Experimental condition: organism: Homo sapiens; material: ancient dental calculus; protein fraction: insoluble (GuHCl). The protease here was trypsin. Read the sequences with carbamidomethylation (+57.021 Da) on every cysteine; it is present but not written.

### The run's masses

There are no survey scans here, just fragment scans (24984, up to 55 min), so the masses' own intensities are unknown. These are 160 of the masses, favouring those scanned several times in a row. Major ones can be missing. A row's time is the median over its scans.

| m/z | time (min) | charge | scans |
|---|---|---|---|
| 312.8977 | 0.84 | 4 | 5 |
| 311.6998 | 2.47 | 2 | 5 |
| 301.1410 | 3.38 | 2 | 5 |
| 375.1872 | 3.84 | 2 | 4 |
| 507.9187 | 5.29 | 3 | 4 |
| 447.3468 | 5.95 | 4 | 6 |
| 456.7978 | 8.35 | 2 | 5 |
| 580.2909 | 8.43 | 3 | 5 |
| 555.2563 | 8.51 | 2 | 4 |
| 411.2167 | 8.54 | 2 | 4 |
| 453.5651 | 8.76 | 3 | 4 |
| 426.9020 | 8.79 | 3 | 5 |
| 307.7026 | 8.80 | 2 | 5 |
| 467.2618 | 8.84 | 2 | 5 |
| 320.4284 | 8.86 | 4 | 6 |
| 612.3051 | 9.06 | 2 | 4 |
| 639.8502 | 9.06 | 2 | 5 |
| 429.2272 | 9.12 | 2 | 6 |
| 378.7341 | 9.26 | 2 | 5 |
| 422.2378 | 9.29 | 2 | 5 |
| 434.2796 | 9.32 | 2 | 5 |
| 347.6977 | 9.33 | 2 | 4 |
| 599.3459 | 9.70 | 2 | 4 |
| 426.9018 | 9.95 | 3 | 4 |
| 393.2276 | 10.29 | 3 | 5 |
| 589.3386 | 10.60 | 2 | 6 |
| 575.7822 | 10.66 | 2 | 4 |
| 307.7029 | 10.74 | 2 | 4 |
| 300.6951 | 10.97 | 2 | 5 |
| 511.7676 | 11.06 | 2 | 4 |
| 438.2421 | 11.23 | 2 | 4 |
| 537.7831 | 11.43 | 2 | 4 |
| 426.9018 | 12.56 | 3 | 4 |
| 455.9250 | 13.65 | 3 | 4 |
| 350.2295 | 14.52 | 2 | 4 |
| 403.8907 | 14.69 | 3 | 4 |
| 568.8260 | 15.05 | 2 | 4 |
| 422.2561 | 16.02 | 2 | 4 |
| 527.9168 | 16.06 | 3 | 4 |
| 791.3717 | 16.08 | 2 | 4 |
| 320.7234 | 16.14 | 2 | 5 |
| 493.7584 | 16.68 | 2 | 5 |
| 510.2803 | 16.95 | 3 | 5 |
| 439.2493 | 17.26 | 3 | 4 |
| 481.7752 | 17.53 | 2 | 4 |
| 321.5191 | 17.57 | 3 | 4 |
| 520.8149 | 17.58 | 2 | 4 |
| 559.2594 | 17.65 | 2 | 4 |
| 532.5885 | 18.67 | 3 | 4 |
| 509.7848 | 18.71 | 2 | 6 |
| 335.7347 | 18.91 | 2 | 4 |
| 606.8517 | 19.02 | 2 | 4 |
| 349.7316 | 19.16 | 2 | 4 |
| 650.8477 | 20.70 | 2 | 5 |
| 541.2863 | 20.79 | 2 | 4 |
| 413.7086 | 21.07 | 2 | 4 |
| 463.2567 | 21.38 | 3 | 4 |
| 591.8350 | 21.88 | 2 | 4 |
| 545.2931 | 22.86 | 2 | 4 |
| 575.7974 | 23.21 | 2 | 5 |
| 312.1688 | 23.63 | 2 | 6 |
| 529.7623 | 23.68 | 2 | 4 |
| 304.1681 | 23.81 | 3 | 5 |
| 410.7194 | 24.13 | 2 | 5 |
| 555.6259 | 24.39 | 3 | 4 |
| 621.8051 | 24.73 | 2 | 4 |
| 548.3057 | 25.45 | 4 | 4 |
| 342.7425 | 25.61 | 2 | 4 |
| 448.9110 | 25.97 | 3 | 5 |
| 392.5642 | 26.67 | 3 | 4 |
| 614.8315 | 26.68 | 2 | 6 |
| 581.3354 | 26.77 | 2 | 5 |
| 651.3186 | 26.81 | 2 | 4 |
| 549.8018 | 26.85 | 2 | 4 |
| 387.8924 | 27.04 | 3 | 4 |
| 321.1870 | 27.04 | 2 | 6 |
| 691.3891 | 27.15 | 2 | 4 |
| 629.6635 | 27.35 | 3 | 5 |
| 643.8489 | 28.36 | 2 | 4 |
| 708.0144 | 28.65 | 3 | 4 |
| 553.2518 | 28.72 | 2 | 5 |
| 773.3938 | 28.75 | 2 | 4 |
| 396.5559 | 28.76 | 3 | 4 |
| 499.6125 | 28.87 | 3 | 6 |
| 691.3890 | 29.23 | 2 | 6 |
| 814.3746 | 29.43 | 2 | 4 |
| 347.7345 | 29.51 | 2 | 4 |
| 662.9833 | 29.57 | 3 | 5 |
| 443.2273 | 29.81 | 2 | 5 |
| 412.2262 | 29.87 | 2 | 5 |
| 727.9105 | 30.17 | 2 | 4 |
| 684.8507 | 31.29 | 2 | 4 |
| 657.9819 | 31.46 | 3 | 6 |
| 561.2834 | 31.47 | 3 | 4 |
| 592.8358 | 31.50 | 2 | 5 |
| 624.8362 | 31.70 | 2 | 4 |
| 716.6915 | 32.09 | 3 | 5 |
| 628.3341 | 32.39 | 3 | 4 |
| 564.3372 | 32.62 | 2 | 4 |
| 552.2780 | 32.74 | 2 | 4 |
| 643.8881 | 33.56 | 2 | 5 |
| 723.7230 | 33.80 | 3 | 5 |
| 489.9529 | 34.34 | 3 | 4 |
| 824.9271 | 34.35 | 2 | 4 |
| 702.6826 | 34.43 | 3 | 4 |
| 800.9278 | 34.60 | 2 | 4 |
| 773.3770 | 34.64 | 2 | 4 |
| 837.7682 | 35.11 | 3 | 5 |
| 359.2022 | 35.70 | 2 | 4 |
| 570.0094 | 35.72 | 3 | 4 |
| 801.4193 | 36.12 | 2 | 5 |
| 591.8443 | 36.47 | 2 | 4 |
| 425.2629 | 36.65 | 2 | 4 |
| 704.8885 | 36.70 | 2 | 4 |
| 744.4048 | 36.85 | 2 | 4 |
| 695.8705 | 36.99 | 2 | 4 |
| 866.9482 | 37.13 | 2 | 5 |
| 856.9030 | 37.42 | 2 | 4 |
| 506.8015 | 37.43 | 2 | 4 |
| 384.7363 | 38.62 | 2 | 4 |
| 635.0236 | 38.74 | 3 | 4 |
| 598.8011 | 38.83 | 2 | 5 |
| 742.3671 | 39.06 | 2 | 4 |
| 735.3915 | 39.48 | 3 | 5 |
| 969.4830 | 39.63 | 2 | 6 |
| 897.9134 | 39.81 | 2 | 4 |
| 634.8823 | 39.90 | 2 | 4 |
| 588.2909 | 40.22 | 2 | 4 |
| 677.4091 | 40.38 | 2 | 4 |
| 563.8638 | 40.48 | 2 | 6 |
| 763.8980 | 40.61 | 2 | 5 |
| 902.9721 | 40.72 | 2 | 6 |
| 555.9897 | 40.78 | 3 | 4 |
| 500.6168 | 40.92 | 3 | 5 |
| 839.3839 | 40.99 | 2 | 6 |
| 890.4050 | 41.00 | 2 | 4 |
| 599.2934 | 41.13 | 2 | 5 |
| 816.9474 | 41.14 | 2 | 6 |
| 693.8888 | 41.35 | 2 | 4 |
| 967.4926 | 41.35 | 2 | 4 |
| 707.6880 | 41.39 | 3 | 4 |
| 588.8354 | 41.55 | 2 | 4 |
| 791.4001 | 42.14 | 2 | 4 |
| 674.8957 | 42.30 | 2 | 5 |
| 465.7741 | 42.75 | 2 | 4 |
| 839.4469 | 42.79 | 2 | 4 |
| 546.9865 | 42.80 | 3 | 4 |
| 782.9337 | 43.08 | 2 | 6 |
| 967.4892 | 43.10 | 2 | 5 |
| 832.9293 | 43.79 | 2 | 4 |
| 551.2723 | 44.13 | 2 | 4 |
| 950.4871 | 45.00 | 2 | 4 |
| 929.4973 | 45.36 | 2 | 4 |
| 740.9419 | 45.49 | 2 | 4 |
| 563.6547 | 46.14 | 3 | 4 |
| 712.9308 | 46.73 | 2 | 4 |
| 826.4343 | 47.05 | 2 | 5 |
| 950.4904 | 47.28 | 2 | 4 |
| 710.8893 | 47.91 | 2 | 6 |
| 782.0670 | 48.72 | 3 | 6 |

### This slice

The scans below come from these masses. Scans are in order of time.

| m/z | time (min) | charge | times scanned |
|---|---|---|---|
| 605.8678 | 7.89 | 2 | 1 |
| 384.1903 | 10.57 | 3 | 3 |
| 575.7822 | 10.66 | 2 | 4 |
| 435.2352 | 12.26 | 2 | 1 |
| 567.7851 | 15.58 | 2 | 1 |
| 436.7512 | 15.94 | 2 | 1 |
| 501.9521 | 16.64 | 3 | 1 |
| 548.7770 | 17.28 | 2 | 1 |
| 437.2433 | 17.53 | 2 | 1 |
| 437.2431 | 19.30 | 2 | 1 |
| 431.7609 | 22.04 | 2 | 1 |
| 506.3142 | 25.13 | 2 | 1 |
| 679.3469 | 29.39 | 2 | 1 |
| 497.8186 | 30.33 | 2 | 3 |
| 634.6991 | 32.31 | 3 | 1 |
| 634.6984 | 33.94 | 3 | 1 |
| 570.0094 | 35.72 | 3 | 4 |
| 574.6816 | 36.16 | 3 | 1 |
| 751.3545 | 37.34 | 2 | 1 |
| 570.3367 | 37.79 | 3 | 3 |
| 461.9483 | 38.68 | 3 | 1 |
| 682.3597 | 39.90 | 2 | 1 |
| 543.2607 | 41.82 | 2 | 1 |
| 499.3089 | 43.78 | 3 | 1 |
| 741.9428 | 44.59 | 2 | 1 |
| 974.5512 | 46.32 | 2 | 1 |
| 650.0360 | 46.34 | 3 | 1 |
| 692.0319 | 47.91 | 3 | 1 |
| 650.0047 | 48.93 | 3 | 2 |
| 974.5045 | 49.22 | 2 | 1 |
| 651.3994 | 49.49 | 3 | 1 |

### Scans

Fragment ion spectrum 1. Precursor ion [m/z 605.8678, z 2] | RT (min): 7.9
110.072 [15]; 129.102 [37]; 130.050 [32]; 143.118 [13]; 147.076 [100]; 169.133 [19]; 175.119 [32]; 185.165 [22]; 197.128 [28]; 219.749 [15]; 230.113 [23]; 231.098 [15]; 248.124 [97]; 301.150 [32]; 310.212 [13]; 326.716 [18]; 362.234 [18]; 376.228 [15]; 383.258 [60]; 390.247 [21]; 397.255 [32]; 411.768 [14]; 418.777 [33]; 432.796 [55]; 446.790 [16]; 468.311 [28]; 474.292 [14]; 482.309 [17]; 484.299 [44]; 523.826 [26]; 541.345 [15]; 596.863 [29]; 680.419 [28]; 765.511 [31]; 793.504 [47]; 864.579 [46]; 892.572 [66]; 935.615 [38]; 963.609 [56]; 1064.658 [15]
Ranked matches:
1. RQAKPVIVATQ, high
Fragment ions: 130.050 [y1-NH3]; 147.076 [y1]; 169.133 [int PV-CO]; 197.128 [int PV]; 230.113 [y2-H2O]; 231.098 [y2-NH3]; 248.124 [y2]; 301.150 [y3-H2O]; 310.212 [int PVI]; 397.255 [b7++]; 446.790 [b8++]; 482.309 [b9++]; 484.299 [b4]; 523.826 [b10-H2O++]; 596.863 [prec-H2O++]; 680.419 [b6]; 765.511 [a7]; 793.504 [b7]; 864.579 [a8]; 892.572 [b8]; 935.615 [a9]; 963.609 [b9]; 1064.658 [b10]

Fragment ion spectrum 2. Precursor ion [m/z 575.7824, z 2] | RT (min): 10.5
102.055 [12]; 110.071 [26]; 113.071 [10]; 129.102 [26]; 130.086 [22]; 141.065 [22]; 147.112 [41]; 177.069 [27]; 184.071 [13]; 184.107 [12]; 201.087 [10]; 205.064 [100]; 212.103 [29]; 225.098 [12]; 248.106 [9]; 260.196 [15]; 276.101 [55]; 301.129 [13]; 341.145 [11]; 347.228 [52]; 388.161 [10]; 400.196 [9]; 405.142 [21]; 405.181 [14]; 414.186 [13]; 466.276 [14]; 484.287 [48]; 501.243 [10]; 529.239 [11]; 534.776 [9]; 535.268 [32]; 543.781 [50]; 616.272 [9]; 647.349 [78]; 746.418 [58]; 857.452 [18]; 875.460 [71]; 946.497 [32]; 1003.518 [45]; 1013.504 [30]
Ranked matches:
1. M[+15.9949]GAEVYHSLK, high
Fragment ions: 102.055 [immonium E]; 110.071 [immonium H]; 129.102 [y1-H2O]; 130.086 [y1-NH3]; 141.065 [b2-CH4SO]; 147.112 [y1]; 177.069 [a2]; 201.087 [int AE]; 205.064 [b2]; 212.103 [b3-CH4SO]; 225.098 [int HS]; 248.106 [a3]; 260.196 [y2]; 276.101 [b3]; 301.129 [int YH]; 341.145 [b4-CH4SO]; 347.228 [y3]; 388.161 [int YHS]; 400.196 [int VYH]; 405.142 [b4]; 466.276 [y4-H2O]; 484.287 [y4]; 501.243 [int YHSL]; 529.239 [int EVYH]; 543.781 [prec-CH4SO++]; 647.349 [y5]; 746.418 [y6]; 857.452 [y7-H2O]; 875.460 [y7]; 946.497 [y8]; 1003.518 [y9]

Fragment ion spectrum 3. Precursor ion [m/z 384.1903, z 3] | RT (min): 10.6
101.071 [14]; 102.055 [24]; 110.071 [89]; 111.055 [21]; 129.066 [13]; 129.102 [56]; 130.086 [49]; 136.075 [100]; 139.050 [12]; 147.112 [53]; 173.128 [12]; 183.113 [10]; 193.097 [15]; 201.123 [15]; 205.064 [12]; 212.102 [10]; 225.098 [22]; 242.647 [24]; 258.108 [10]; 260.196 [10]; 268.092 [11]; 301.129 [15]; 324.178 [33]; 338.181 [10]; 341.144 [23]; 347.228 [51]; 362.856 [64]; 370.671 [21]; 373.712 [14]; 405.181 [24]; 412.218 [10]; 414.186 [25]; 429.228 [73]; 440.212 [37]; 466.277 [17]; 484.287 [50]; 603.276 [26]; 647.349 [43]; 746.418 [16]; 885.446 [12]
Same neutral mass as scan 2, in a different charge state and at about the same time. Shared peaks include scan 2's b2, y1, y2, y3, y4, y5 and y6.
Ranked matches:
1. M[+15.9949]GAEVYHSLK, high
Fragment ions: 101.071 [int GA-CO]; 102.055 [immonium E]; 110.071 [immonium H]; 129.066 [int GA]; 129.102 [y1-H2O]; 130.086 [y1-NH3]; 136.075 [immonium Y]; 147.112 [y1]; 173.128 [int SL-CO]; 183.113 [int SL-H2O]; 201.123 [int SL]; 205.064 [b2]; 212.102 [b3-CH4SO]; 225.098 [int HS]; 242.647 [y4++]; 258.108 [int GAE]; 260.196 [y2]; 301.129 [int YH]; 324.178 [y5++]; 338.181 [int HSL]; 341.144 [b4-CH4SO]; 347.228 [y3]; 362.856 [prec-CH4SO+++]; 373.712 [y6++]; 429.228 [y7-H2O++]; 440.212 [b5-CH4SO]; 466.277 [y4-H2O]; 484.287 [y4]; 603.276 [b6-CH4SO]; 647.349 [y5]; 746.418 [y6]

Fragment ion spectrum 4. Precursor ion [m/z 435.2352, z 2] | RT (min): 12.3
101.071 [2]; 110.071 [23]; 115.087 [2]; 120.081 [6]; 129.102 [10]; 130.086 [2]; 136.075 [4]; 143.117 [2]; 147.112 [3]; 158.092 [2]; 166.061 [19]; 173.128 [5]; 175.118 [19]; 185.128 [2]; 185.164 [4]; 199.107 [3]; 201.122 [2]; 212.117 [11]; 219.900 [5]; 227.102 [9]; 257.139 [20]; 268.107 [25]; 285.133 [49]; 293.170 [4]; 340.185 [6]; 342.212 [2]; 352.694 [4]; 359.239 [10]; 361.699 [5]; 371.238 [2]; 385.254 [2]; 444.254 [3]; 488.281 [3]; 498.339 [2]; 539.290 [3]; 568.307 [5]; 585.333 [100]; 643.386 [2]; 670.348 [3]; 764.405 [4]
Ranked matches:
1. FHPEIAR, high
Fragment ions: 110.071 [immonium H]; 120.081 [immonium F]; 158.092 [y1-NH3]; 175.118 [y1]; 185.128 [int IA]; 199.107 [int PE-CO]; 227.102 [int PE]; 257.139 [a2]; 285.133 [b2]; 293.170 [y5++]; 340.185 [int PEI]; 342.212 [y3-NH3]; 352.694 [y6-H2O++]; 359.239 [y3]; 361.699 [y6++]; 488.281 [y4]; 568.307 [y5-NH3]; 585.333 [y5]

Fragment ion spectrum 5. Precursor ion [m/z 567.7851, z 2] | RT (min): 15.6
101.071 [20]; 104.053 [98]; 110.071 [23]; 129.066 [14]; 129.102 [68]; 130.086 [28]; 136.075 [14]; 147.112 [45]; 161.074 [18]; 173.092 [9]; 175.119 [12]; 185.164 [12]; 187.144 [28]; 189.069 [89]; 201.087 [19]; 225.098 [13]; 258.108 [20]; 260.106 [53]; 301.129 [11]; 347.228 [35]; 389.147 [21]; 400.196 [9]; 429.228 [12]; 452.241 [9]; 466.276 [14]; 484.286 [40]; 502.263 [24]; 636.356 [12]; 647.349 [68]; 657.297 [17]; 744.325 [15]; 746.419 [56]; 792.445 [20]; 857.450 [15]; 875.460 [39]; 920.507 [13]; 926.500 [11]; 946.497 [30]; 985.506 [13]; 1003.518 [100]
Compared with scan 3, this peptide measures about 15.99 Da lighter. Shared peaks include scan 3's y1, y3, y4, y5 and y6. Moved by the same mass: scan 3's b2 to 189.069.
Ranked matches:
1. MGAEVYHSLK, high
Fragment ions: 101.071 [int GA-CO]; 104.053 [immonium M]; 110.071 [immonium H]; 129.066 [int GA]; 129.102 [y1-H2O]; 130.086 [y1-NH3]; 136.075 [immonium Y]; 147.112 [y1]; 161.074 [a2]; 173.092 [int AE-CO]; 189.069 [b2]; 201.087 [int AE]; 225.098 [int HS]; 258.108 [int GAE]; 260.106 [b3]; 301.129 [int YH]; 347.228 [y3]; 389.147 [b4]; 400.196 [int VYH]; 429.228 [y7-H2O++]; 466.276 [y4-H2O]; 484.286 [y4]; 502.263 [y9++]; 647.349 [y5]; 746.419 [y6]; 857.450 [y7-H2O]; 875.460 [y7]; 946.497 [y8]; 985.506 [y9-H2O]; 1003.518 [y9]

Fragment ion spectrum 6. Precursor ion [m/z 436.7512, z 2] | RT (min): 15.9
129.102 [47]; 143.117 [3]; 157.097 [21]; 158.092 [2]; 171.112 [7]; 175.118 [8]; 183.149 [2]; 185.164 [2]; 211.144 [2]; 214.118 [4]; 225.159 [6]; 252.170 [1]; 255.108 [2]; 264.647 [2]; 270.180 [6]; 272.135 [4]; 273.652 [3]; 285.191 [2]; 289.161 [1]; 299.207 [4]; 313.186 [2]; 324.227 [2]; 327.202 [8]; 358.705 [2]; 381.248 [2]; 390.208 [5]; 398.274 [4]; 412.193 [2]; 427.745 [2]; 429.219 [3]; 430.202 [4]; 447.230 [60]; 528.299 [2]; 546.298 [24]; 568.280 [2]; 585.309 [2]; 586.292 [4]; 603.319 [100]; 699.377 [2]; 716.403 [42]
Ranked matches:
1. GVLGVGTNR, high
Fragment ions: 129.102 [a2]; 143.117 [int LG-CO]; 157.097 [b2]; 158.092 [y1-NH3]; 171.112 [int LG]; 175.118 [y1]; 214.118 [int GVG]; 252.170 [b3-H2O]; 264.647 [y5-H2O++]; 270.180 [b3]; 272.135 [y2-NH3]; 273.652 [y5++]; 289.161 [y2]; 299.207 [a4]; 327.202 [b4]; 358.705 [y7++]; 390.208 [y3]; 427.745 [prec-H2O++]; 429.219 [y4-H2O]; 430.202 [y4-NH3]; 447.230 [y4]; 546.298 [y5]; 585.309 [y6-H2O]; 586.292 [y6-NH3]; 603.319 [y6]; 699.377 [y7-NH3]; 716.403 [y7]

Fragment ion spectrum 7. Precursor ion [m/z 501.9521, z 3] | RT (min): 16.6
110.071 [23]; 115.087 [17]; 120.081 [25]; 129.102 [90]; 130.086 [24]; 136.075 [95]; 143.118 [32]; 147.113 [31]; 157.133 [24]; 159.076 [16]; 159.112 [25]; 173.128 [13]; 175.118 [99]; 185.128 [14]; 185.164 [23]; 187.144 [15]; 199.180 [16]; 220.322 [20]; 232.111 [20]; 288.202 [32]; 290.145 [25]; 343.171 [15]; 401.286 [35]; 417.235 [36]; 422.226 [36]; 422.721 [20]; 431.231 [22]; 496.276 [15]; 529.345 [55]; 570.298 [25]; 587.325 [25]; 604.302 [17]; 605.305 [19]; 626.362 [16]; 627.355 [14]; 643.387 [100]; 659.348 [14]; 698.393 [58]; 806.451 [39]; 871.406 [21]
Ranked matches:
1. GERINKYNQLLR, high
Fragment ions: 136.075 [immonium Y]; 159.076 [a2]; 175.118 [y1]; 288.202 [y2]; 343.171 [b3]; 401.286 [y3]; 422.226 [b7-H2O++]; 422.721 [b7-NH3++]; 431.231 [b7++]; 496.276 [prec-NH3+++]; 529.345 [y4]; 570.298 [b5]; 626.362 [y5-NH3]; 643.387 [y5]; 698.393 [b6]; 806.451 [y6]

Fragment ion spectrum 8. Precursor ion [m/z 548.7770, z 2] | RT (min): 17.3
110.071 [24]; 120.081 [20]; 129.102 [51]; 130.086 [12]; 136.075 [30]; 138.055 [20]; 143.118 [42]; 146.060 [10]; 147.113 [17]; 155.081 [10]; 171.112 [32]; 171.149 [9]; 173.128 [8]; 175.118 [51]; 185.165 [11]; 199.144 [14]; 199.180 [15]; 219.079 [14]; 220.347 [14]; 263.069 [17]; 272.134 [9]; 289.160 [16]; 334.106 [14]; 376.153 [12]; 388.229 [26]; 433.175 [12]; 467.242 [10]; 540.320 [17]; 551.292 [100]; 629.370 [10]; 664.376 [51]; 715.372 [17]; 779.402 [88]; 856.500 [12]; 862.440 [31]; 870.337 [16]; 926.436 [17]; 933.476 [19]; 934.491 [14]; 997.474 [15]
Ranked matches:
1. VAM[+15.9949]DIYVNR, high
Fragment ions: 136.075 [immonium Y]; 143.118 [a2]; 171.112 [b2]; 175.118 [y1]; 219.079 [int AM[+15.9949]]; 263.069 [int M[+15.9949]D]; 272.134 [y2-NH3]; 289.160 [y2]; 334.106 [int AM[+15.9949]D]; 376.153 [int M[+15.9949]DI]; 388.229 [y3]; 433.175 [b4]; 551.292 [y4]; 664.376 [y5]; 779.402 [y6]; 862.440 [y7-CH4SO]; 926.436 [y7]; 933.476 [y8-CH4SO]; 997.474 [y8]

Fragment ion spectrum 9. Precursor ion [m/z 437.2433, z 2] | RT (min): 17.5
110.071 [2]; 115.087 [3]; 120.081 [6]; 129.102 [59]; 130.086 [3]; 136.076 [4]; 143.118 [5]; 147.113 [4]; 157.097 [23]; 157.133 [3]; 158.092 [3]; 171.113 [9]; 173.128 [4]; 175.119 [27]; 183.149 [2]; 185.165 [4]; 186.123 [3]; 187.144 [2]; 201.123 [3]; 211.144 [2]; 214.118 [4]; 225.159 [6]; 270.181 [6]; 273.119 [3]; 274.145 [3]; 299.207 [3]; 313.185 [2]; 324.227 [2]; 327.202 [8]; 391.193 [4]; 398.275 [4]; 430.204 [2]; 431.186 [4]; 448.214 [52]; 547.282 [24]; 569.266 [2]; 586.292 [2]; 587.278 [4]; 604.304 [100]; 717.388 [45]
Relative to scan 6, this peptide measures about 0.98 Da heavier. Recurring here: that scan's b2, b3, b4 and y1. Moved by the same mass, divided by the ion's charge: that scan's y3 to 391.193, y4 to 448.214, y5 to 547.282, y5++ to 274.145, y6 to 604.304.
Ranked matches:
1. GVLGVGTN[+0.9840]R, high
Fragment ions: 129.102 [a2]; 143.118 [int LG-CO]; 157.097 [b2]; 158.092 [y1-NH3]; 171.113 [int LG]; 175.119 [y1]; 214.118 [int GVG]; 270.181 [b3]; 273.119 [y2-NH3]; 274.145 [y5++]; 299.207 [a4]; 327.202 [b4]; 391.193 [y3]; 430.204 [y4-H2O]; 431.186 [y4-NH3]; 448.214 [y4]; 547.282 [y5]; 586.292 [y6-H2O]; 587.278 [y6-NH3]; 604.304 [y6]; 717.388 [y7]

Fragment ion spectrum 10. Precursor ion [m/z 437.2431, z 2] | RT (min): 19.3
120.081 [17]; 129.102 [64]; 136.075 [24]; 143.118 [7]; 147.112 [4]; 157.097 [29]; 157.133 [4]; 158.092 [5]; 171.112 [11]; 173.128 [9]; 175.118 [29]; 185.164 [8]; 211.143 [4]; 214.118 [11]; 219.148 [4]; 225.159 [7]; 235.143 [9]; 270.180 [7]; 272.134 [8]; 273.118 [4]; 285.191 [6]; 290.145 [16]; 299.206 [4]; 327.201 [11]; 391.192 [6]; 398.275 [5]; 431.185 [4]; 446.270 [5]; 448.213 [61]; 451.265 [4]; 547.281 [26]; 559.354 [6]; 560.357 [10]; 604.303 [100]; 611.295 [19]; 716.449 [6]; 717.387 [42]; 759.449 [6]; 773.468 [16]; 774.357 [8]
Same precursor as scan 9, but 2 min later. The peaks in common include that scan's b3, b4, y1, y3, y4, y5, y6 and y7.
Ranked matches:
1. GVLGVGTN[+0.9840]R, high
Fragment ions: 129.102 [a2]; 143.118 [int LG-CO]; 157.097 [b2]; 158.092 [y1-NH3]; 171.112 [int LG]; 175.118 [y1]; 214.118 [int GVG]; 270.180 [b3]; 272.134 [y2-H2O]; 273.118 [y2-NH3]; 290.145 [y2]; 299.206 [a4]; 327.201 [b4]; 391.192 [y3]; 431.185 [y4-NH3]; 448.213 [y4]; 547.281 [y5]; 604.303 [y6]; 717.387 [y7]

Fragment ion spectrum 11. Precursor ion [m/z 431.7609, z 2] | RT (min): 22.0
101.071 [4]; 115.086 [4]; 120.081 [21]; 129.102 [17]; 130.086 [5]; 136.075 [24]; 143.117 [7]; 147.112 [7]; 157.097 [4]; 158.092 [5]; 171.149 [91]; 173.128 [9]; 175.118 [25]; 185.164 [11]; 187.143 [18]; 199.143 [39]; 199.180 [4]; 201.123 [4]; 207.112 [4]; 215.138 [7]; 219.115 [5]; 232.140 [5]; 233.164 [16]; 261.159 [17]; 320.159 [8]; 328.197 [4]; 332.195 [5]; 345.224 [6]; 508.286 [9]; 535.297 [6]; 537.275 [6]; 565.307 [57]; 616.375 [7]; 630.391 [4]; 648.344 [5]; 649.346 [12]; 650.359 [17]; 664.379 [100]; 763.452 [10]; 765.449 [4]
Ranked matches:
1. VVVGYIGR, high
Fragment ions: 129.102 [int VG-CO]; 136.075 [immonium Y]; 157.097 [int VG]; 158.092 [y1-NH3]; 171.149 [a2]; 175.118 [y1]; 199.143 [b2]; 232.140 [y2]; 320.159 [int VGY]; 328.197 [y3-NH3]; 345.224 [y3]; 508.286 [y4]; 565.307 [y5]; 664.379 [y6]

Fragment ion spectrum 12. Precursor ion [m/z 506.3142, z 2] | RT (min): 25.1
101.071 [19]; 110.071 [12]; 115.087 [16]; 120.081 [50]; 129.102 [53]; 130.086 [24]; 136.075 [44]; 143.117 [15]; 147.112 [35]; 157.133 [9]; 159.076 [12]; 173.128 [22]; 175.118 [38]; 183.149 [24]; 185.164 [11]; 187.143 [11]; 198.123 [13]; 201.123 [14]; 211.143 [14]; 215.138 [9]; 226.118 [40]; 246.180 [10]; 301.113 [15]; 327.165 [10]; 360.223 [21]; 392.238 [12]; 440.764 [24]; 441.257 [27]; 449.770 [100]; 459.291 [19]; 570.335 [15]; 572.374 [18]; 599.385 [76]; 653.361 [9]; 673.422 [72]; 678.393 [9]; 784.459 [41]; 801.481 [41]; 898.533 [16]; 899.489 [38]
Ranked matches:
1. LPQTLVNVK, high
Fragment ions: 101.071 [immonium Q]; 129.102 [y1-H2O]; 130.086 [y1-NH3]; 147.112 [y1]; 183.149 [a2]; 187.143 [int TL-CO]; 198.123 [int PQ-CO]; 211.143 [b2]; 215.138 [int TL]; 226.118 [int PQ]; 246.180 [y2]; 327.165 [int PQT]; 360.223 [y3]; 392.238 [y7-H2O++]; 440.764 [y8-H2O++]; 441.257 [y8-NH3++]; 449.770 [y8++]; 459.291 [y4]; 572.374 [y5]; 653.361 [int PQTLVN]; 673.422 [y6]; 784.459 [y7-NH3]; 801.481 [y7]; 898.533 [y8]

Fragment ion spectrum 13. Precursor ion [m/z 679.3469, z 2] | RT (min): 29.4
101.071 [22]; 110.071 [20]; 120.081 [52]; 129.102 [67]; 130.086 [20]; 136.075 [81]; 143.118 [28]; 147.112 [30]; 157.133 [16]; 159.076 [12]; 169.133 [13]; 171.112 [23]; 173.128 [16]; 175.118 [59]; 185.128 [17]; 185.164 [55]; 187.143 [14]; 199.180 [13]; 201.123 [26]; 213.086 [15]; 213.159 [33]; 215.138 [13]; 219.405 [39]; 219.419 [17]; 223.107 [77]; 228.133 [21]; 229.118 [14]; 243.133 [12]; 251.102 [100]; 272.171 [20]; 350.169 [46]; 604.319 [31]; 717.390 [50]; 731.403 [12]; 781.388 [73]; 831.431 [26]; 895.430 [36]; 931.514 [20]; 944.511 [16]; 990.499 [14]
Ranked matches:
1. SYVLNPYQM[+15.9949]VK, high
Fragment ions: 101.071 [immonium Q]; 129.102 [y1-H2O]; 130.086 [y1-NH3]; 136.075 [immonium Y]; 147.112 [y1]; 223.107 [a2]; 251.102 [b2]; 350.169 [b3]; 717.390 [y6-CH4SO]; 781.388 [y6]; 831.431 [y7-CH4SO]; 895.430 [y7]; 944.511 [y8-CH4SO]

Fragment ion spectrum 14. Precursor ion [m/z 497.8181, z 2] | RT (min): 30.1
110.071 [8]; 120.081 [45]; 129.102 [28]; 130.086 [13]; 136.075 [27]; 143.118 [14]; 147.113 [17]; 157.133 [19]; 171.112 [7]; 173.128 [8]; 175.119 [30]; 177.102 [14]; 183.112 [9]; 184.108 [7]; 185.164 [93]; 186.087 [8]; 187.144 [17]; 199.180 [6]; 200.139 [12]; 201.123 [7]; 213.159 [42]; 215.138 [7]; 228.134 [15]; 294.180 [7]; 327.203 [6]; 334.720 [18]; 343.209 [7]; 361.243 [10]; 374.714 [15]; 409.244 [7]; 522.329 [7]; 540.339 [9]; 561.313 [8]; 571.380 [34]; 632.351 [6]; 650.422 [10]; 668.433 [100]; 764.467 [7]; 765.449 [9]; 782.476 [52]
Ranked matches:
1. VLNPPLTLK, high
Fragment ions: 129.102 [y1-H2O]; 130.086 [y1-NH3]; 147.113 [y1]; 185.164 [a2]; 187.144 [int LT-CO]; 200.139 [int LN-CO]; 213.159 [b2]; 215.138 [int LT]; 228.134 [int LN]; 327.203 [b3]; 334.720 [y6++]; 361.243 [y3]; 409.244 [int PPLT]; 522.329 [int PPLTL]; 571.380 [y5]; 650.422 [y6-H2O]; 668.433 [y6]; 764.467 [y7-H2O]; 765.449 [y7-NH3]; 782.476 [y7]

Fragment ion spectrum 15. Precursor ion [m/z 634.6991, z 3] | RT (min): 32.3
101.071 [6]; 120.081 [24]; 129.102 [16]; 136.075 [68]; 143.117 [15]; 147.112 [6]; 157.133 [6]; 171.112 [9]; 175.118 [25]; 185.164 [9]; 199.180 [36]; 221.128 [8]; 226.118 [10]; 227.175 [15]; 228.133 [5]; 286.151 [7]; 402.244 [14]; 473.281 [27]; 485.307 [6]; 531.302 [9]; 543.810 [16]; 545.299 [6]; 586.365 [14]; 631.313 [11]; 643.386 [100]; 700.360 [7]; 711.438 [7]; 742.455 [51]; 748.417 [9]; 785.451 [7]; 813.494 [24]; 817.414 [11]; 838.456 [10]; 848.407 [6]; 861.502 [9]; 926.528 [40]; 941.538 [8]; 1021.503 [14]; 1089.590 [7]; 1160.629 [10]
Ranked matches:
1. IIEGK[+14.0157]GVTNYAVGLAVQR, medium
2. IIE[+14.0157]GKGVTNYAVGLAVQR, very low
The peaks do not settle the modification site.
Fragment ions under the best match: 101.071 [immonium Q]; 136.075 [immonium Y]; 143.117 [int AV-CO]; 171.112 [int AV]; 175.118 [y1]; 199.180 [a2]; 227.175 [b2]; 228.133 [int VQ]; 286.151 [y2-NH3]; 402.244 [y3]; 473.281 [y4]; 545.299 [b10++]; 586.365 [y5]; 643.386 [y6]; 711.438 [b7]; 742.455 [y7]; 813.494 [y8]; 838.456 [y16++]; 926.528 [b9]; 1089.590 [b10]; 1160.629 [b11]

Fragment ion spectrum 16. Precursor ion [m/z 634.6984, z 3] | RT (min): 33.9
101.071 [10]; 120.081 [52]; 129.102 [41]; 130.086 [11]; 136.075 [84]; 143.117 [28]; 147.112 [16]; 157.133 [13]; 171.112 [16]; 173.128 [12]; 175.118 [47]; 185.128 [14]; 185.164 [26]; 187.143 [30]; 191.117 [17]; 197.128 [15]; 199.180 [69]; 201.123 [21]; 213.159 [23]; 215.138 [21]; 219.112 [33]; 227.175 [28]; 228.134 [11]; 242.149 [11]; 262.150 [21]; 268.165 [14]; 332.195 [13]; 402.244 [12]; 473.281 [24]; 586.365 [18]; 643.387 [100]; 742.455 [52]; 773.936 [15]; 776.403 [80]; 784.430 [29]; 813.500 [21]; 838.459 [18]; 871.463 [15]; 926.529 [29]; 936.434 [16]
Ranked matches:
1. IIEGK[+14.0157]GVTNYAVGLAVQR, medium
Fragment ions: 101.071 [immonium Q]; 136.075 [immonium Y]; 143.117 [int AV-CO]; 157.133 [int LA-CO]; 171.112 [int AV]; 173.128 [int VT-CO]; 175.118 [y1]; 185.128 [int LA]; 199.180 [a2]; 201.123 [int VT]; 227.175 [b2]; 228.134 [int VQ]; 242.149 [int GLA]; 402.244 [y3]; 473.281 [y4]; 586.365 [y5]; 643.387 [y6]; 742.455 [y7]; 773.936 [y15++]; 838.459 [y16++]; 926.529 [b9]

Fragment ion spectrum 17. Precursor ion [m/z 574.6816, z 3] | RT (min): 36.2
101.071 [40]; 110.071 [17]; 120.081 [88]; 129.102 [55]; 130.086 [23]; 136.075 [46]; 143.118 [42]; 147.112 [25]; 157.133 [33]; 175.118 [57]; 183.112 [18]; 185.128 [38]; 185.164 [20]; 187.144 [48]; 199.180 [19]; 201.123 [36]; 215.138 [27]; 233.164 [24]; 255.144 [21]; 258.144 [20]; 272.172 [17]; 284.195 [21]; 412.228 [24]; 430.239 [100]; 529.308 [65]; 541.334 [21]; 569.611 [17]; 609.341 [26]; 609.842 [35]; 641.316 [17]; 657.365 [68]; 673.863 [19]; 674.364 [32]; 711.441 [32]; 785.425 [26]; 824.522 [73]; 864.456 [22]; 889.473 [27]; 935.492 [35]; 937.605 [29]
Ranked matches:
1. IAVLK[+14.0157]DGLLQQVGTPR, low
2. IAVLKD[+14.0157]GLLQQVGTPR, very low
The peaks do not settle the modification site.
Fragment ions under the best match: 101.071 [immonium Q]; 157.133 [a2]; 175.118 [y1]; 185.128 [b2]; 255.144 [y2-NH3]; 258.144 [int K[+14.0157]D]; 272.172 [y2]; 284.195 [b3]; 412.228 [y4-H2O]; 430.239 [y4]; 529.308 [y5]; 657.365 [y6]; 711.441 [b7]; 785.425 [y7]; 824.522 [b8]; 937.605 [b9]

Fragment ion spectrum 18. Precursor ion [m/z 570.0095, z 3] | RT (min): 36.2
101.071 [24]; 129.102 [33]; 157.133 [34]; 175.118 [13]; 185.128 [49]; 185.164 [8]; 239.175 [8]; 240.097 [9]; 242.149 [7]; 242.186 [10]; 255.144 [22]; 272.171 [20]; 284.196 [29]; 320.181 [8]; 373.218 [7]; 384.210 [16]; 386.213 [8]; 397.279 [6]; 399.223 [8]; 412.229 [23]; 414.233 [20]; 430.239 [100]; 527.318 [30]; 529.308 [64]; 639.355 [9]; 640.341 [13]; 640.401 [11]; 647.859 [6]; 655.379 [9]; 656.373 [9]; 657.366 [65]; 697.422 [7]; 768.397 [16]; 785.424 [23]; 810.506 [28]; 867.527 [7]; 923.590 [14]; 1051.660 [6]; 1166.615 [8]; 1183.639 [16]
Ranked matches:
1. IAVLKDGLLQQVGTPR, high
Fragment ions: 101.071 [immonium Q]; 157.133 [a2]; 175.118 [y1]; 185.128 [b2]; 242.149 [int LQ]; 242.186 [int LK]; 255.144 [y2-NH3]; 272.171 [y2]; 284.196 [b3]; 320.181 [y6-H2O++]; 373.218 [y3]; 384.210 [y7-H2O++]; 397.279 [b4]; 399.223 [int DGLL]; 412.229 [y4-H2O]; 414.233 [int LKDG]; 430.239 [y4]; 529.308 [y5]; 639.355 [y6-H2O]; 640.341 [y6-NH3]; 640.401 [b6]; 647.859 [y12-NH3++]; 656.373 [y12++]; 657.366 [y6]; 697.422 [b7]; 768.397 [y7-NH3]; 785.424 [y7]; 810.506 [b8]; 923.590 [b9]; 1166.615 [y11-NH3]; 1183.639 [y11]

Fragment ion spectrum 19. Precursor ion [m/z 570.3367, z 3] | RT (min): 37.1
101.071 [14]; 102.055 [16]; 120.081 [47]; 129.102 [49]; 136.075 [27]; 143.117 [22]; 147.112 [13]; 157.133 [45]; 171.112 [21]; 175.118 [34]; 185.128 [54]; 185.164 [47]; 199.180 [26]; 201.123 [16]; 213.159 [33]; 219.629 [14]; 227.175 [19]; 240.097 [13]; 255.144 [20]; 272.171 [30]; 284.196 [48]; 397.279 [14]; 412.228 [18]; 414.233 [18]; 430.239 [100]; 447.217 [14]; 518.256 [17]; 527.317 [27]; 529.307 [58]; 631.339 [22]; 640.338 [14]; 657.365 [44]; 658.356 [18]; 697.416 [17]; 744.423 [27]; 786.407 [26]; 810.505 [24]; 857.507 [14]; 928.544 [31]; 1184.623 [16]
Compared with scan 18, this peptide measures about 0.98 Da heavier. The peaks in common include scan 18's b4, b7, b8, y1, y2, y4, y5 and y6. Shifted by that mass: that scan's y7 to 786.407, y11 to 1184.623.
Ranked matches:
1. IAVLKDGLLQ[+0.9840]QVGTPR, fairly high
2. IAVLKDGLLQQ[+0.9840]VGTPR, very low
The peaks do not settle the modification site.
Fragment ions under the best match: 101.071 [immonium Q]; 143.117 [int AV-CO]; 157.133 [a2]; 171.112 [int AV]; 175.118 [y1]; 185.128 [b2]; 185.164 [int VL-CO]; 199.180 [int LL-CO]; 213.159 [int VL]; 227.175 [int LL]; 255.144 [y2-NH3]; 272.171 [y2]; 284.196 [b3]; 397.279 [b4]; 412.228 [y4-H2O]; 414.233 [int LKDG]; 430.239 [y4]; 529.307 [y5]; 640.338 [y6-NH3]; 657.365 [y6]; 697.416 [b7]; 786.407 [y7]; 810.505 [b8]; 1184.623 [y11]

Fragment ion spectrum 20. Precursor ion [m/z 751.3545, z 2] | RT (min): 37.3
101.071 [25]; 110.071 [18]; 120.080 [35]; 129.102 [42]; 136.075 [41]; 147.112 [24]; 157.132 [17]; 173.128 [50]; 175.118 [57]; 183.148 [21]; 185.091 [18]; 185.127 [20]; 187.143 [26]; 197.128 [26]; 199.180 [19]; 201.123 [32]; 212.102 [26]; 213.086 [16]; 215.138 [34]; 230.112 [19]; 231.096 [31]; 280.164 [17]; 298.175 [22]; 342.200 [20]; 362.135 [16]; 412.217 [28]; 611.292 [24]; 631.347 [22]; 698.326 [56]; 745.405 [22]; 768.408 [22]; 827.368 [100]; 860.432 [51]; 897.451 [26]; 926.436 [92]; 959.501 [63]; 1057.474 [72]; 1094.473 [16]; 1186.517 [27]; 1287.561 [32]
Ranked matches:
1. LTTEMVESGMFTR, high
Fragment ions: 120.080 [immonium F]; 175.118 [y1]; 187.143 [a2]; 197.128 [b2-H2O]; 213.086 [int TE-H2O]; 215.138 [b2]; 231.096 [int TE]; 298.175 [b3-H2O]; 362.135 [int TEM]; 611.292 [y5]; 698.326 [y6]; 827.368 [y7]; 926.436 [y8]; 1057.474 [y9]; 1186.517 [y10]; 1287.561 [y11]

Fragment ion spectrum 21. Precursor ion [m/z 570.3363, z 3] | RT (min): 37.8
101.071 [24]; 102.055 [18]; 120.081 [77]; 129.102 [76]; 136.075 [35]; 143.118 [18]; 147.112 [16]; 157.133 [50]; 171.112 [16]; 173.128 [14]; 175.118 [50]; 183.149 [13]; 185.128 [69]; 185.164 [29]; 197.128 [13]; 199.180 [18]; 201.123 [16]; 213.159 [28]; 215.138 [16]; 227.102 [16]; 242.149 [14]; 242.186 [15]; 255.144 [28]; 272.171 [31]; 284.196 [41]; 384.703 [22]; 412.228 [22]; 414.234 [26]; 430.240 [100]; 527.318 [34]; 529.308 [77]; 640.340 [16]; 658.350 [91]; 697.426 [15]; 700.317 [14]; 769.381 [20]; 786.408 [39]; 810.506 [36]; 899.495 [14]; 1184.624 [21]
Same precursor as scan 19. A modification may sit on another residue here, which would move the fragments between the two sites. The peaks in common include scan 19's b7, b8, y1, y2, y4, y5, y7 and y11.
Ranked matches:
1. IAVLKDGLLQQ[+0.9840]VGTPR, high
Fragment ions: 101.071 [immonium Q]; 143.118 [int AV-CO]; 157.133 [a2]; 171.112 [int AV]; 175.118 [y1]; 185.128 [b2]; 185.164 [int VL-CO]; 213.159 [int VL]; 242.149 [int LQ]; 242.186 [int LK]; 255.144 [y2-NH3]; 272.171 [y2]; 284.196 [b3]; 384.703 [y7-H2O++]; 412.228 [y4-H2O]; 414.234 [int LKDG]; 430.240 [y4]; 529.308 [y5]; 640.340 [y6-H2O]; 658.350 [y6]; 697.426 [b7]; 769.381 [y7-NH3]; 786.408 [y7]; 810.506 [b8]; 899.495 [y8]; 1184.624 [y11]

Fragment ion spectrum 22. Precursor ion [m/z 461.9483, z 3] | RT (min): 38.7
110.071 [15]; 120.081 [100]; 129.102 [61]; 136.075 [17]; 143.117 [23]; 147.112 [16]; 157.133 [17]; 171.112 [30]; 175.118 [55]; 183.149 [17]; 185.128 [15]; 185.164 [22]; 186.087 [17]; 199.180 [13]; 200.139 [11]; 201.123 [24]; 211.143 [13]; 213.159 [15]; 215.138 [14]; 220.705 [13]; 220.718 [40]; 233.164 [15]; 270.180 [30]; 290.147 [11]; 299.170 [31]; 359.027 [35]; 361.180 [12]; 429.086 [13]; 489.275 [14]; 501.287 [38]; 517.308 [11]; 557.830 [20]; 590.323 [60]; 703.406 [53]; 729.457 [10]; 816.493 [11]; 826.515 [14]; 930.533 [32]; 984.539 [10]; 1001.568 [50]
Ranked matches:
1. LGVIANLLSK[+14.0157]ADR, low
Fragment ions: 143.117 [a2]; 157.133 [int IA-CO]; 171.112 [b2]; 175.118 [y1]; 185.128 [int IA]; 185.164 [int VI-CO]; 186.087 [int AN]; 201.123 [int LS]; 213.159 [int VI]; 270.180 [b3]; 290.147 [y2]; 299.170 [int IAN]; 361.180 [y3]; 501.287 [y9++]; 557.830 [y10++]; 590.323 [y5]; 703.406 [y6]; 816.493 [y7]; 930.533 [y8]; 984.539 [y9-NH3]; 1001.568 [y9]

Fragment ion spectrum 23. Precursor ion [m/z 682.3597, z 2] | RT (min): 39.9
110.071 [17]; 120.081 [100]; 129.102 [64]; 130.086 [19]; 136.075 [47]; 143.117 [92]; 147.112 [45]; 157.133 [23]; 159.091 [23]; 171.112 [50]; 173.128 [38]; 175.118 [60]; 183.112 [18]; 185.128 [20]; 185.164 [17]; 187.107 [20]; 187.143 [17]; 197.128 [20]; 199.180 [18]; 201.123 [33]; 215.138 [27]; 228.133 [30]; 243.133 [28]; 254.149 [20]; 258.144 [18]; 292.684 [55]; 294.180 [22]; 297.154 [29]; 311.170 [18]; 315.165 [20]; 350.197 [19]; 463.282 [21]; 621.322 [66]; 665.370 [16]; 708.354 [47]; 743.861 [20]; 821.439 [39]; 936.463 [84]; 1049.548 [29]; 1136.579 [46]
Ranked matches:
1. AGVSIDLSPTEFK, high
Fragment ions: 120.081 [immonium F]; 129.102 [y1-H2O]; 130.086 [y1-NH3]; 147.112 [y1]; 173.128 [int SI-CO]; 183.112 [int SI-H2O]; 187.107 [int VS]; 201.123 [int SI]; 228.133 [b3]; 294.180 [y2]; 297.154 [b4-H2O]; 315.165 [b4]; 621.322 [y5]; 708.354 [y6]; 821.439 [y7]; 936.463 [y8]; 1049.548 [y9]; 1136.579 [y10]

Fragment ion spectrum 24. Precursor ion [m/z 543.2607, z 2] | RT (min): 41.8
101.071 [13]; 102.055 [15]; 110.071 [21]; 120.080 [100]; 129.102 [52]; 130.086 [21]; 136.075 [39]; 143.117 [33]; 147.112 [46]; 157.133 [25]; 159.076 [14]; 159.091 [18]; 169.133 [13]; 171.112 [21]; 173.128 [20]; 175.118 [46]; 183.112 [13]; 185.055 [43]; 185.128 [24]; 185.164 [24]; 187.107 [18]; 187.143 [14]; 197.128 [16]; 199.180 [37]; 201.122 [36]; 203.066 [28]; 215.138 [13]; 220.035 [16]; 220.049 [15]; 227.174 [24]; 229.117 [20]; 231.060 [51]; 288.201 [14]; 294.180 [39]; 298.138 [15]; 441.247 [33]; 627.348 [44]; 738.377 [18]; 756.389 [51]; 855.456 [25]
Ranked matches: unidentified

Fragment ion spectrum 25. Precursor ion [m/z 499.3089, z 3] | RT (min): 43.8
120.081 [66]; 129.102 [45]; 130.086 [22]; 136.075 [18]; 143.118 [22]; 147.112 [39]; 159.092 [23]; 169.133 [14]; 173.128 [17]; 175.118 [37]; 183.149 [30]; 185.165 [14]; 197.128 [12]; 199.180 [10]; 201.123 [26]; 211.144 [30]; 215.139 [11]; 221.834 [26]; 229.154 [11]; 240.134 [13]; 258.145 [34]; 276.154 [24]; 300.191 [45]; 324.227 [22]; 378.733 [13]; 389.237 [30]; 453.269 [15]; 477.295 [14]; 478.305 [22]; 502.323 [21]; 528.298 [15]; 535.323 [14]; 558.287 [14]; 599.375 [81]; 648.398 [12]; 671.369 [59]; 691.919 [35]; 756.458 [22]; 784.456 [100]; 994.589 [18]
Ranked matches:
1. ISNVK[+14.0157]DLLPLLEK, low
2. ISNVKD[+14.0157]LLPLLEK, very low
The peaks do not settle the modification site.
Fragment ions under the best match: 129.102 [y1-H2O]; 130.086 [y1-NH3]; 147.112 [y1]; 173.128 [a2]; 183.149 [int LP-CO]; 201.123 [b2]; 211.144 [int LP]; 258.145 [y2-H2O]; 276.154 [y2]; 300.191 [y5++]; 324.227 [int LLP]; 389.237 [y3]; 453.269 [int PLLE]; 502.323 [y4]; 599.375 [y5]; 648.398 [y11++]; 671.369 [b6]; 691.919 [y12++]; 756.458 [a7]; 784.456 [b7]; 994.589 [b9]

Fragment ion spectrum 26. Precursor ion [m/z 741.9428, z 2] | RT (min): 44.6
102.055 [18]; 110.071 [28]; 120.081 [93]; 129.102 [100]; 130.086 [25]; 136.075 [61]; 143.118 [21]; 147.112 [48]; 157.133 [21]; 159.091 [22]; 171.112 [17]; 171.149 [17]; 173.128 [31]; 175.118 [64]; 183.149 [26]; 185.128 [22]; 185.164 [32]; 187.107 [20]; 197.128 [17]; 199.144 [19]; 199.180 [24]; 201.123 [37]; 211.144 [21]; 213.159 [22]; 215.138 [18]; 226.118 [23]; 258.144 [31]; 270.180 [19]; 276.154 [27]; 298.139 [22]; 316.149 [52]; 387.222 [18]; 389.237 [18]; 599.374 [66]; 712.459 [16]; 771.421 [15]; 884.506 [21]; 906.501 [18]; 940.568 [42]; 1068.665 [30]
Ranked matches:
1. ISN[+0.9840]VKDLLPLLEK, high
Fragment ions: 102.055 [immonium E]; 129.102 [y1-H2O]; 130.086 [y1-NH3]; 147.112 [y1]; 173.128 [a2]; 201.123 [b2]; 258.144 [y2-H2O]; 276.154 [y2]; 298.139 [b3-H2O]; 316.149 [b3]; 389.237 [y3]; 599.374 [y5]; 712.459 [y6]; 771.421 [b7]; 884.506 [b8]; 940.568 [y8]; 1068.665 [y9]

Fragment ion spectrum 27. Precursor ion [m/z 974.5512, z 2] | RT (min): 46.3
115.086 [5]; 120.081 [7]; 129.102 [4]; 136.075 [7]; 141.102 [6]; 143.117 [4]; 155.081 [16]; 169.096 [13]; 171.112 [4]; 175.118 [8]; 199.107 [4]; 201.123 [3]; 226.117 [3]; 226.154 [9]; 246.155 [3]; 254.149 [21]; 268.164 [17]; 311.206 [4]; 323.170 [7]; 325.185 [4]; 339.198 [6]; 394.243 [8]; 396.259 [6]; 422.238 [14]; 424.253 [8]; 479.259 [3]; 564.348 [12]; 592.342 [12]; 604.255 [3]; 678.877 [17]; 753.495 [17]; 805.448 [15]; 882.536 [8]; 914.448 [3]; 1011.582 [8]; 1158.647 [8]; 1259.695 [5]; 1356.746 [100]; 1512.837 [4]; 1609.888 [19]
Ranked matches:
1. GLPAPGVPTFEEPVVLVAR, high
Fragment ions: 120.081 [immonium F]; 141.102 [int PA-CO]; 143.117 [a2]; 155.081 [int PG]; 169.096 [int PA]; 171.112 [b2]; 175.118 [y1]; 199.107 [int PT]; 226.117 [int APG]; 246.155 [y2]; 254.149 [int PGV]; 268.164 [b3]; 311.206 [a4]; 323.170 [int PAPG]; 325.185 [int APGV]; 339.198 [b4]; 422.238 [int PAPGV]; 564.348 [a7]; 592.342 [b7]; 604.255 [int PTFEE]; 678.877 [y12++]; 753.495 [y7]; 805.448 [y15++]; 882.536 [y8]; 1011.582 [y9]; 1158.647 [y10]; 1259.695 [y11]; 1356.746 [y12]; 1512.837 [y14]; 1609.888 [y15]

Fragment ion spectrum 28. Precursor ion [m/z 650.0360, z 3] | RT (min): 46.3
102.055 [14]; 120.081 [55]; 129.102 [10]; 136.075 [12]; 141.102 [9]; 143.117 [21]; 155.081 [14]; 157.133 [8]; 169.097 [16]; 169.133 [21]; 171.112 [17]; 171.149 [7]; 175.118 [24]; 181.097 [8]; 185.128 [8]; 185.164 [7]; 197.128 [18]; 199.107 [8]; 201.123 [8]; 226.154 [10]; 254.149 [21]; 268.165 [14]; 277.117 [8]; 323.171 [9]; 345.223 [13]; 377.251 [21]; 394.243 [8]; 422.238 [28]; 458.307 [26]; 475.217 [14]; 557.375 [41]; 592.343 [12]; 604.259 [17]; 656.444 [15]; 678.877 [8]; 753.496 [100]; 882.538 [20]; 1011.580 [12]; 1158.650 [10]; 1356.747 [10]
Same neutral mass as scan 27, in a different charge state and at about the same time. The peaks in common include that scan's b7, y1, y7, y8, y9, y10, y12 and y12++.
Ranked matches:
1. GLPAPGVPTFEEPVVLVAR, high
Fragment ions: 102.055 [immonium E]; 120.081 [immonium F]; 141.102 [int PA-CO]; 143.117 [a2]; 155.081 [int PG]; 169.097 [int PA]; 169.133 [int VP-CO]; 171.112 [b2]; 175.118 [y1]; 181.097 [int PT-H2O]; 197.128 [int VP]; 199.107 [int PT]; 254.149 [int PGV]; 268.165 [b3]; 277.117 [int FE]; 323.171 [int PAPG]; 345.223 [y3]; 377.251 [y7++]; 422.238 [int PAPGV]; 458.307 [y4]; 475.217 [int PTFE]; 557.375 [y5]; 592.343 [b7]; 604.259 [int PTFEE]; 656.444 [y6]; 678.877 [y12++]; 753.496 [y7]; 882.538 [y8]; 1011.580 [y9]; 1158.650 [y10]; 1356.747 [y12]

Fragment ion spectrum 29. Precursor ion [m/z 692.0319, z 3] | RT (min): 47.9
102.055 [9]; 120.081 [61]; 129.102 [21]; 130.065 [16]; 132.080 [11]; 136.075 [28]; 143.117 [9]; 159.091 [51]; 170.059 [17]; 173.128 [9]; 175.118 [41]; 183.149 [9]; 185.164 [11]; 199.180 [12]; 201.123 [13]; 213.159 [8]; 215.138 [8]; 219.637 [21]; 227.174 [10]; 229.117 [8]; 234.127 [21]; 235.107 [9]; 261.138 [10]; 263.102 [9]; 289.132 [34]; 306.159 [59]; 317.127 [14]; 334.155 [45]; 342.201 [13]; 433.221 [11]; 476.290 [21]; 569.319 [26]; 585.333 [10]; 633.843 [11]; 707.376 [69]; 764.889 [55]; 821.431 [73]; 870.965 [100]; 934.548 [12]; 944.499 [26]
Ranked matches:
1. WFVLDFEGEPLRPLAER, high
Fragment ions: 102.055 [immonium E]; 120.081 [immonium F]; 159.091 [immonium W]; 175.118 [y1]; 185.164 [int VL-CO]; 201.123 [int LD-CO]; 213.159 [int VL]; 229.117 [int LD]; 235.107 [int DF-CO]; 263.102 [int DF]; 306.159 [a2]; 334.155 [b2]; 433.221 [b3]; 476.290 [y8++]; 569.319 [y10++]; 585.333 [y5]; 633.843 [y11++]; 707.376 [y12++]; 764.889 [y13++]; 821.431 [y14++]; 870.965 [y15++]; 934.548 [y8-NH3]; 944.499 [y16++]

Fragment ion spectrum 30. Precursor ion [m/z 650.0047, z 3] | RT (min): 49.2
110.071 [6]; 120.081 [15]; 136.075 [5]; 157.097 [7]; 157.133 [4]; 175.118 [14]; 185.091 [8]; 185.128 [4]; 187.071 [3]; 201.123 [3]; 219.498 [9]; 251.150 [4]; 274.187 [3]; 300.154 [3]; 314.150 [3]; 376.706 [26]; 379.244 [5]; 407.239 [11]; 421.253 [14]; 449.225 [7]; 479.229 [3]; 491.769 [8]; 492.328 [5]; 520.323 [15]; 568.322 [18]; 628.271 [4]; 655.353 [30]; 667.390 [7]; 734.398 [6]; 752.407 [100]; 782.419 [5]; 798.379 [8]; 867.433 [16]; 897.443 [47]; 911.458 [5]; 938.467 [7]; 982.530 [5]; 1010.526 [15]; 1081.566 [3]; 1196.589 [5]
Ranked matches:
1. VGLHLFDDLADPSFFVR, high
Fragment ions: 110.071 [immonium H]; 120.081 [immonium F]; 157.097 [b2]; 157.133 [int LA-CO]; 175.118 [y1]; 185.091 [int PS]; 185.128 [int LA]; 187.071 [int AD]; 251.150 [int LH]; 274.187 [y2]; 300.154 [int DLA]; 376.706 [y6++]; 379.244 [a4]; 407.239 [b4]; 421.253 [y3]; 449.225 [b8++]; 479.229 [int PSFF]; 492.328 [a5]; 520.323 [b5]; 568.322 [y4]; 655.353 [y5]; 667.390 [b6]; 734.398 [y6-H2O]; 752.407 [y6]; 782.419 [b7]; 867.433 [y7]; 897.443 [b8]; 938.467 [y8]; 982.530 [a9]; 1010.526 [b9]; 1081.566 [b10]; 1196.589 [b11]

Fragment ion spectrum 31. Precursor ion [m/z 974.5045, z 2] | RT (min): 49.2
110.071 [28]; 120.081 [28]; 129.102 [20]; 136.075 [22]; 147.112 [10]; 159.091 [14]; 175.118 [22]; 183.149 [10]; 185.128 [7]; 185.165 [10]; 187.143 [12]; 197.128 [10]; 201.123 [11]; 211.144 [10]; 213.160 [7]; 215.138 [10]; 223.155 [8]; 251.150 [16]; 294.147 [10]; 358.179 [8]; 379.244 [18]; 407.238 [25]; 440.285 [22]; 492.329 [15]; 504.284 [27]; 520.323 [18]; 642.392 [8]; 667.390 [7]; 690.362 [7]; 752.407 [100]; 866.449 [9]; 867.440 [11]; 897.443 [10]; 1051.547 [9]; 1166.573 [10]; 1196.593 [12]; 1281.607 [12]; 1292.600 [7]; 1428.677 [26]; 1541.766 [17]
Same neutral mass as scan 30, in a different charge state and at about the same time. Recurring here: scan 30's b4, b5, b6, b8, b11, y1, y6 and y7.
Ranked matches:
1. VGLHLFDDLADPSFFVR, high
Fragment ions: 110.071 [immonium H]; 120.081 [immonium F]; 129.102 [a2]; 175.118 [y1]; 185.128 [int LA]; 223.155 [int LH-CO]; 251.150 [int LH]; 379.244 [a4]; 407.238 [b4]; 492.329 [a5]; 520.323 [b5]; 667.390 [b6]; 752.407 [y6]; 867.440 [y7]; 897.443 [b8]; 1051.547 [y9]; 1166.573 [y10]; 1196.593 [b11]; 1281.607 [y11]; 1428.677 [y12]; 1541.766 [y13]

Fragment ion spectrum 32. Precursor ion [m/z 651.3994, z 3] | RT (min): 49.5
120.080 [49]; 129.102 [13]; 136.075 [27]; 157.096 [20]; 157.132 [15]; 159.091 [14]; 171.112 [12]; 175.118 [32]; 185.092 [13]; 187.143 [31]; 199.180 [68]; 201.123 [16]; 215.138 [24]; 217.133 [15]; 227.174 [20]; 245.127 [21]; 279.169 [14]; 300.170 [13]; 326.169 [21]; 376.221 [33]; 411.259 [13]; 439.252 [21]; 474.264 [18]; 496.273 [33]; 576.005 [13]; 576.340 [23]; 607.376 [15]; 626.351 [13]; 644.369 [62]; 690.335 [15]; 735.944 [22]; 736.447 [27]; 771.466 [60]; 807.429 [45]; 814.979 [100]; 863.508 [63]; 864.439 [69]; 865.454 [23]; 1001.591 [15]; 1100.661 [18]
Ranked matches:
1. LLPSASGLLVLK[+14.0157]EIESLR, low
2. LLPSASGLLVLKE[+14.0157]IESLR, very low
3. LLPSASGLLVLKEIE[+14.0157]SLR, very low
The peaks do not settle the modification site.
Fragment ions under the best match: 175.118 [y1]; 199.180 [a2]; 227.174 [b2]; 411.259 [b4]; 576.005 [y16+++]; 576.340 [y16+++ 13C]; 607.376 [y10++]; 626.351 [b7]; 735.944 [y13++]; 736.447 [y13++ 13C]; 771.466 [y14++]; 814.979 [y15++]; 863.508 [y16++]; 1001.591 [y8]; 1100.661 [y9]

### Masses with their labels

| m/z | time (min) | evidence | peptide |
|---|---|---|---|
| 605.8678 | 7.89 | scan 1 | RQAKPVIVATQ |
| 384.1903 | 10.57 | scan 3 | M[+15.9949]GAEVYHSLK |
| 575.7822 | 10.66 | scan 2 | M[+15.9949]GAEVYHSLK |
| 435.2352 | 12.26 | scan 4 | FHPEIAR |
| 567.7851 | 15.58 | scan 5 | MGAEVYHSLK |
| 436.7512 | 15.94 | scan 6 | GVLGVGTNR |
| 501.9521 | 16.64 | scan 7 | GERINKYNQLLR |
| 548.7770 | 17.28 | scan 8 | VAM[+15.9949]DIYVNR |
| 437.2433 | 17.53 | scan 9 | GVLGVGTN[+0.9840]R |
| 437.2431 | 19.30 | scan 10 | GVLGVGTN[+0.9840]R |
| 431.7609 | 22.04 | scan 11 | VVVGYIGR |
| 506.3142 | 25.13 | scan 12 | LPQTLVNVK |
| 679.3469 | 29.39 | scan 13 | SYVLNPYQM[+15.9949]VK |
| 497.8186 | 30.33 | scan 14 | VLNPPLTLK |
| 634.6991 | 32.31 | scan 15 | IIEGK[+14.0157]GVTNYAVGLAVQR (site uncertain) |
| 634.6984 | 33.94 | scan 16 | IIEGK[+14.0157]GVTNYAVGLAVQR (uncertain) |
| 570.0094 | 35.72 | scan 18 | IAVLKDGLLQQVGTPR |
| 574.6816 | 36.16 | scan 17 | IAVLK[+14.0157]DGLLQQVGTPR (site uncertain) |
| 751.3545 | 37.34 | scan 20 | LTTEMVESGMFTR |
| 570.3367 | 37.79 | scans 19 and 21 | IAVLKDGLLQQ[+0.9840]VGTPR |
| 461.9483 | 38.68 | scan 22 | LGVIANLLSK[+14.0157]ADR (uncertain) |
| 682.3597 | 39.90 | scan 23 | AGVSIDLSPTEFK |
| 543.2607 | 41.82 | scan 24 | unknown |
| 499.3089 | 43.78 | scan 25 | ISNVK[+14.0157]DLLPLLEK (site uncertain) |
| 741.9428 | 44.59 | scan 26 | ISN[+0.9840]VKDLLPLLEK |
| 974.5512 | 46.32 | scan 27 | GLPAPGVPTFEEPVVLVAR |
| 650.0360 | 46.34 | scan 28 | GLPAPGVPTFEEPVVLVAR |
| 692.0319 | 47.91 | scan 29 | WFVLDFEGEPLRPLAER |
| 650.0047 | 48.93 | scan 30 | VGLHLFDDLADPSFFVR |
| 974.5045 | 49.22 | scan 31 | VGLHLFDDLADPSFFVR |
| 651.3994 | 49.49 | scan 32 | LLPSASGLLVLK[+14.0157]EIESLR (site uncertain) |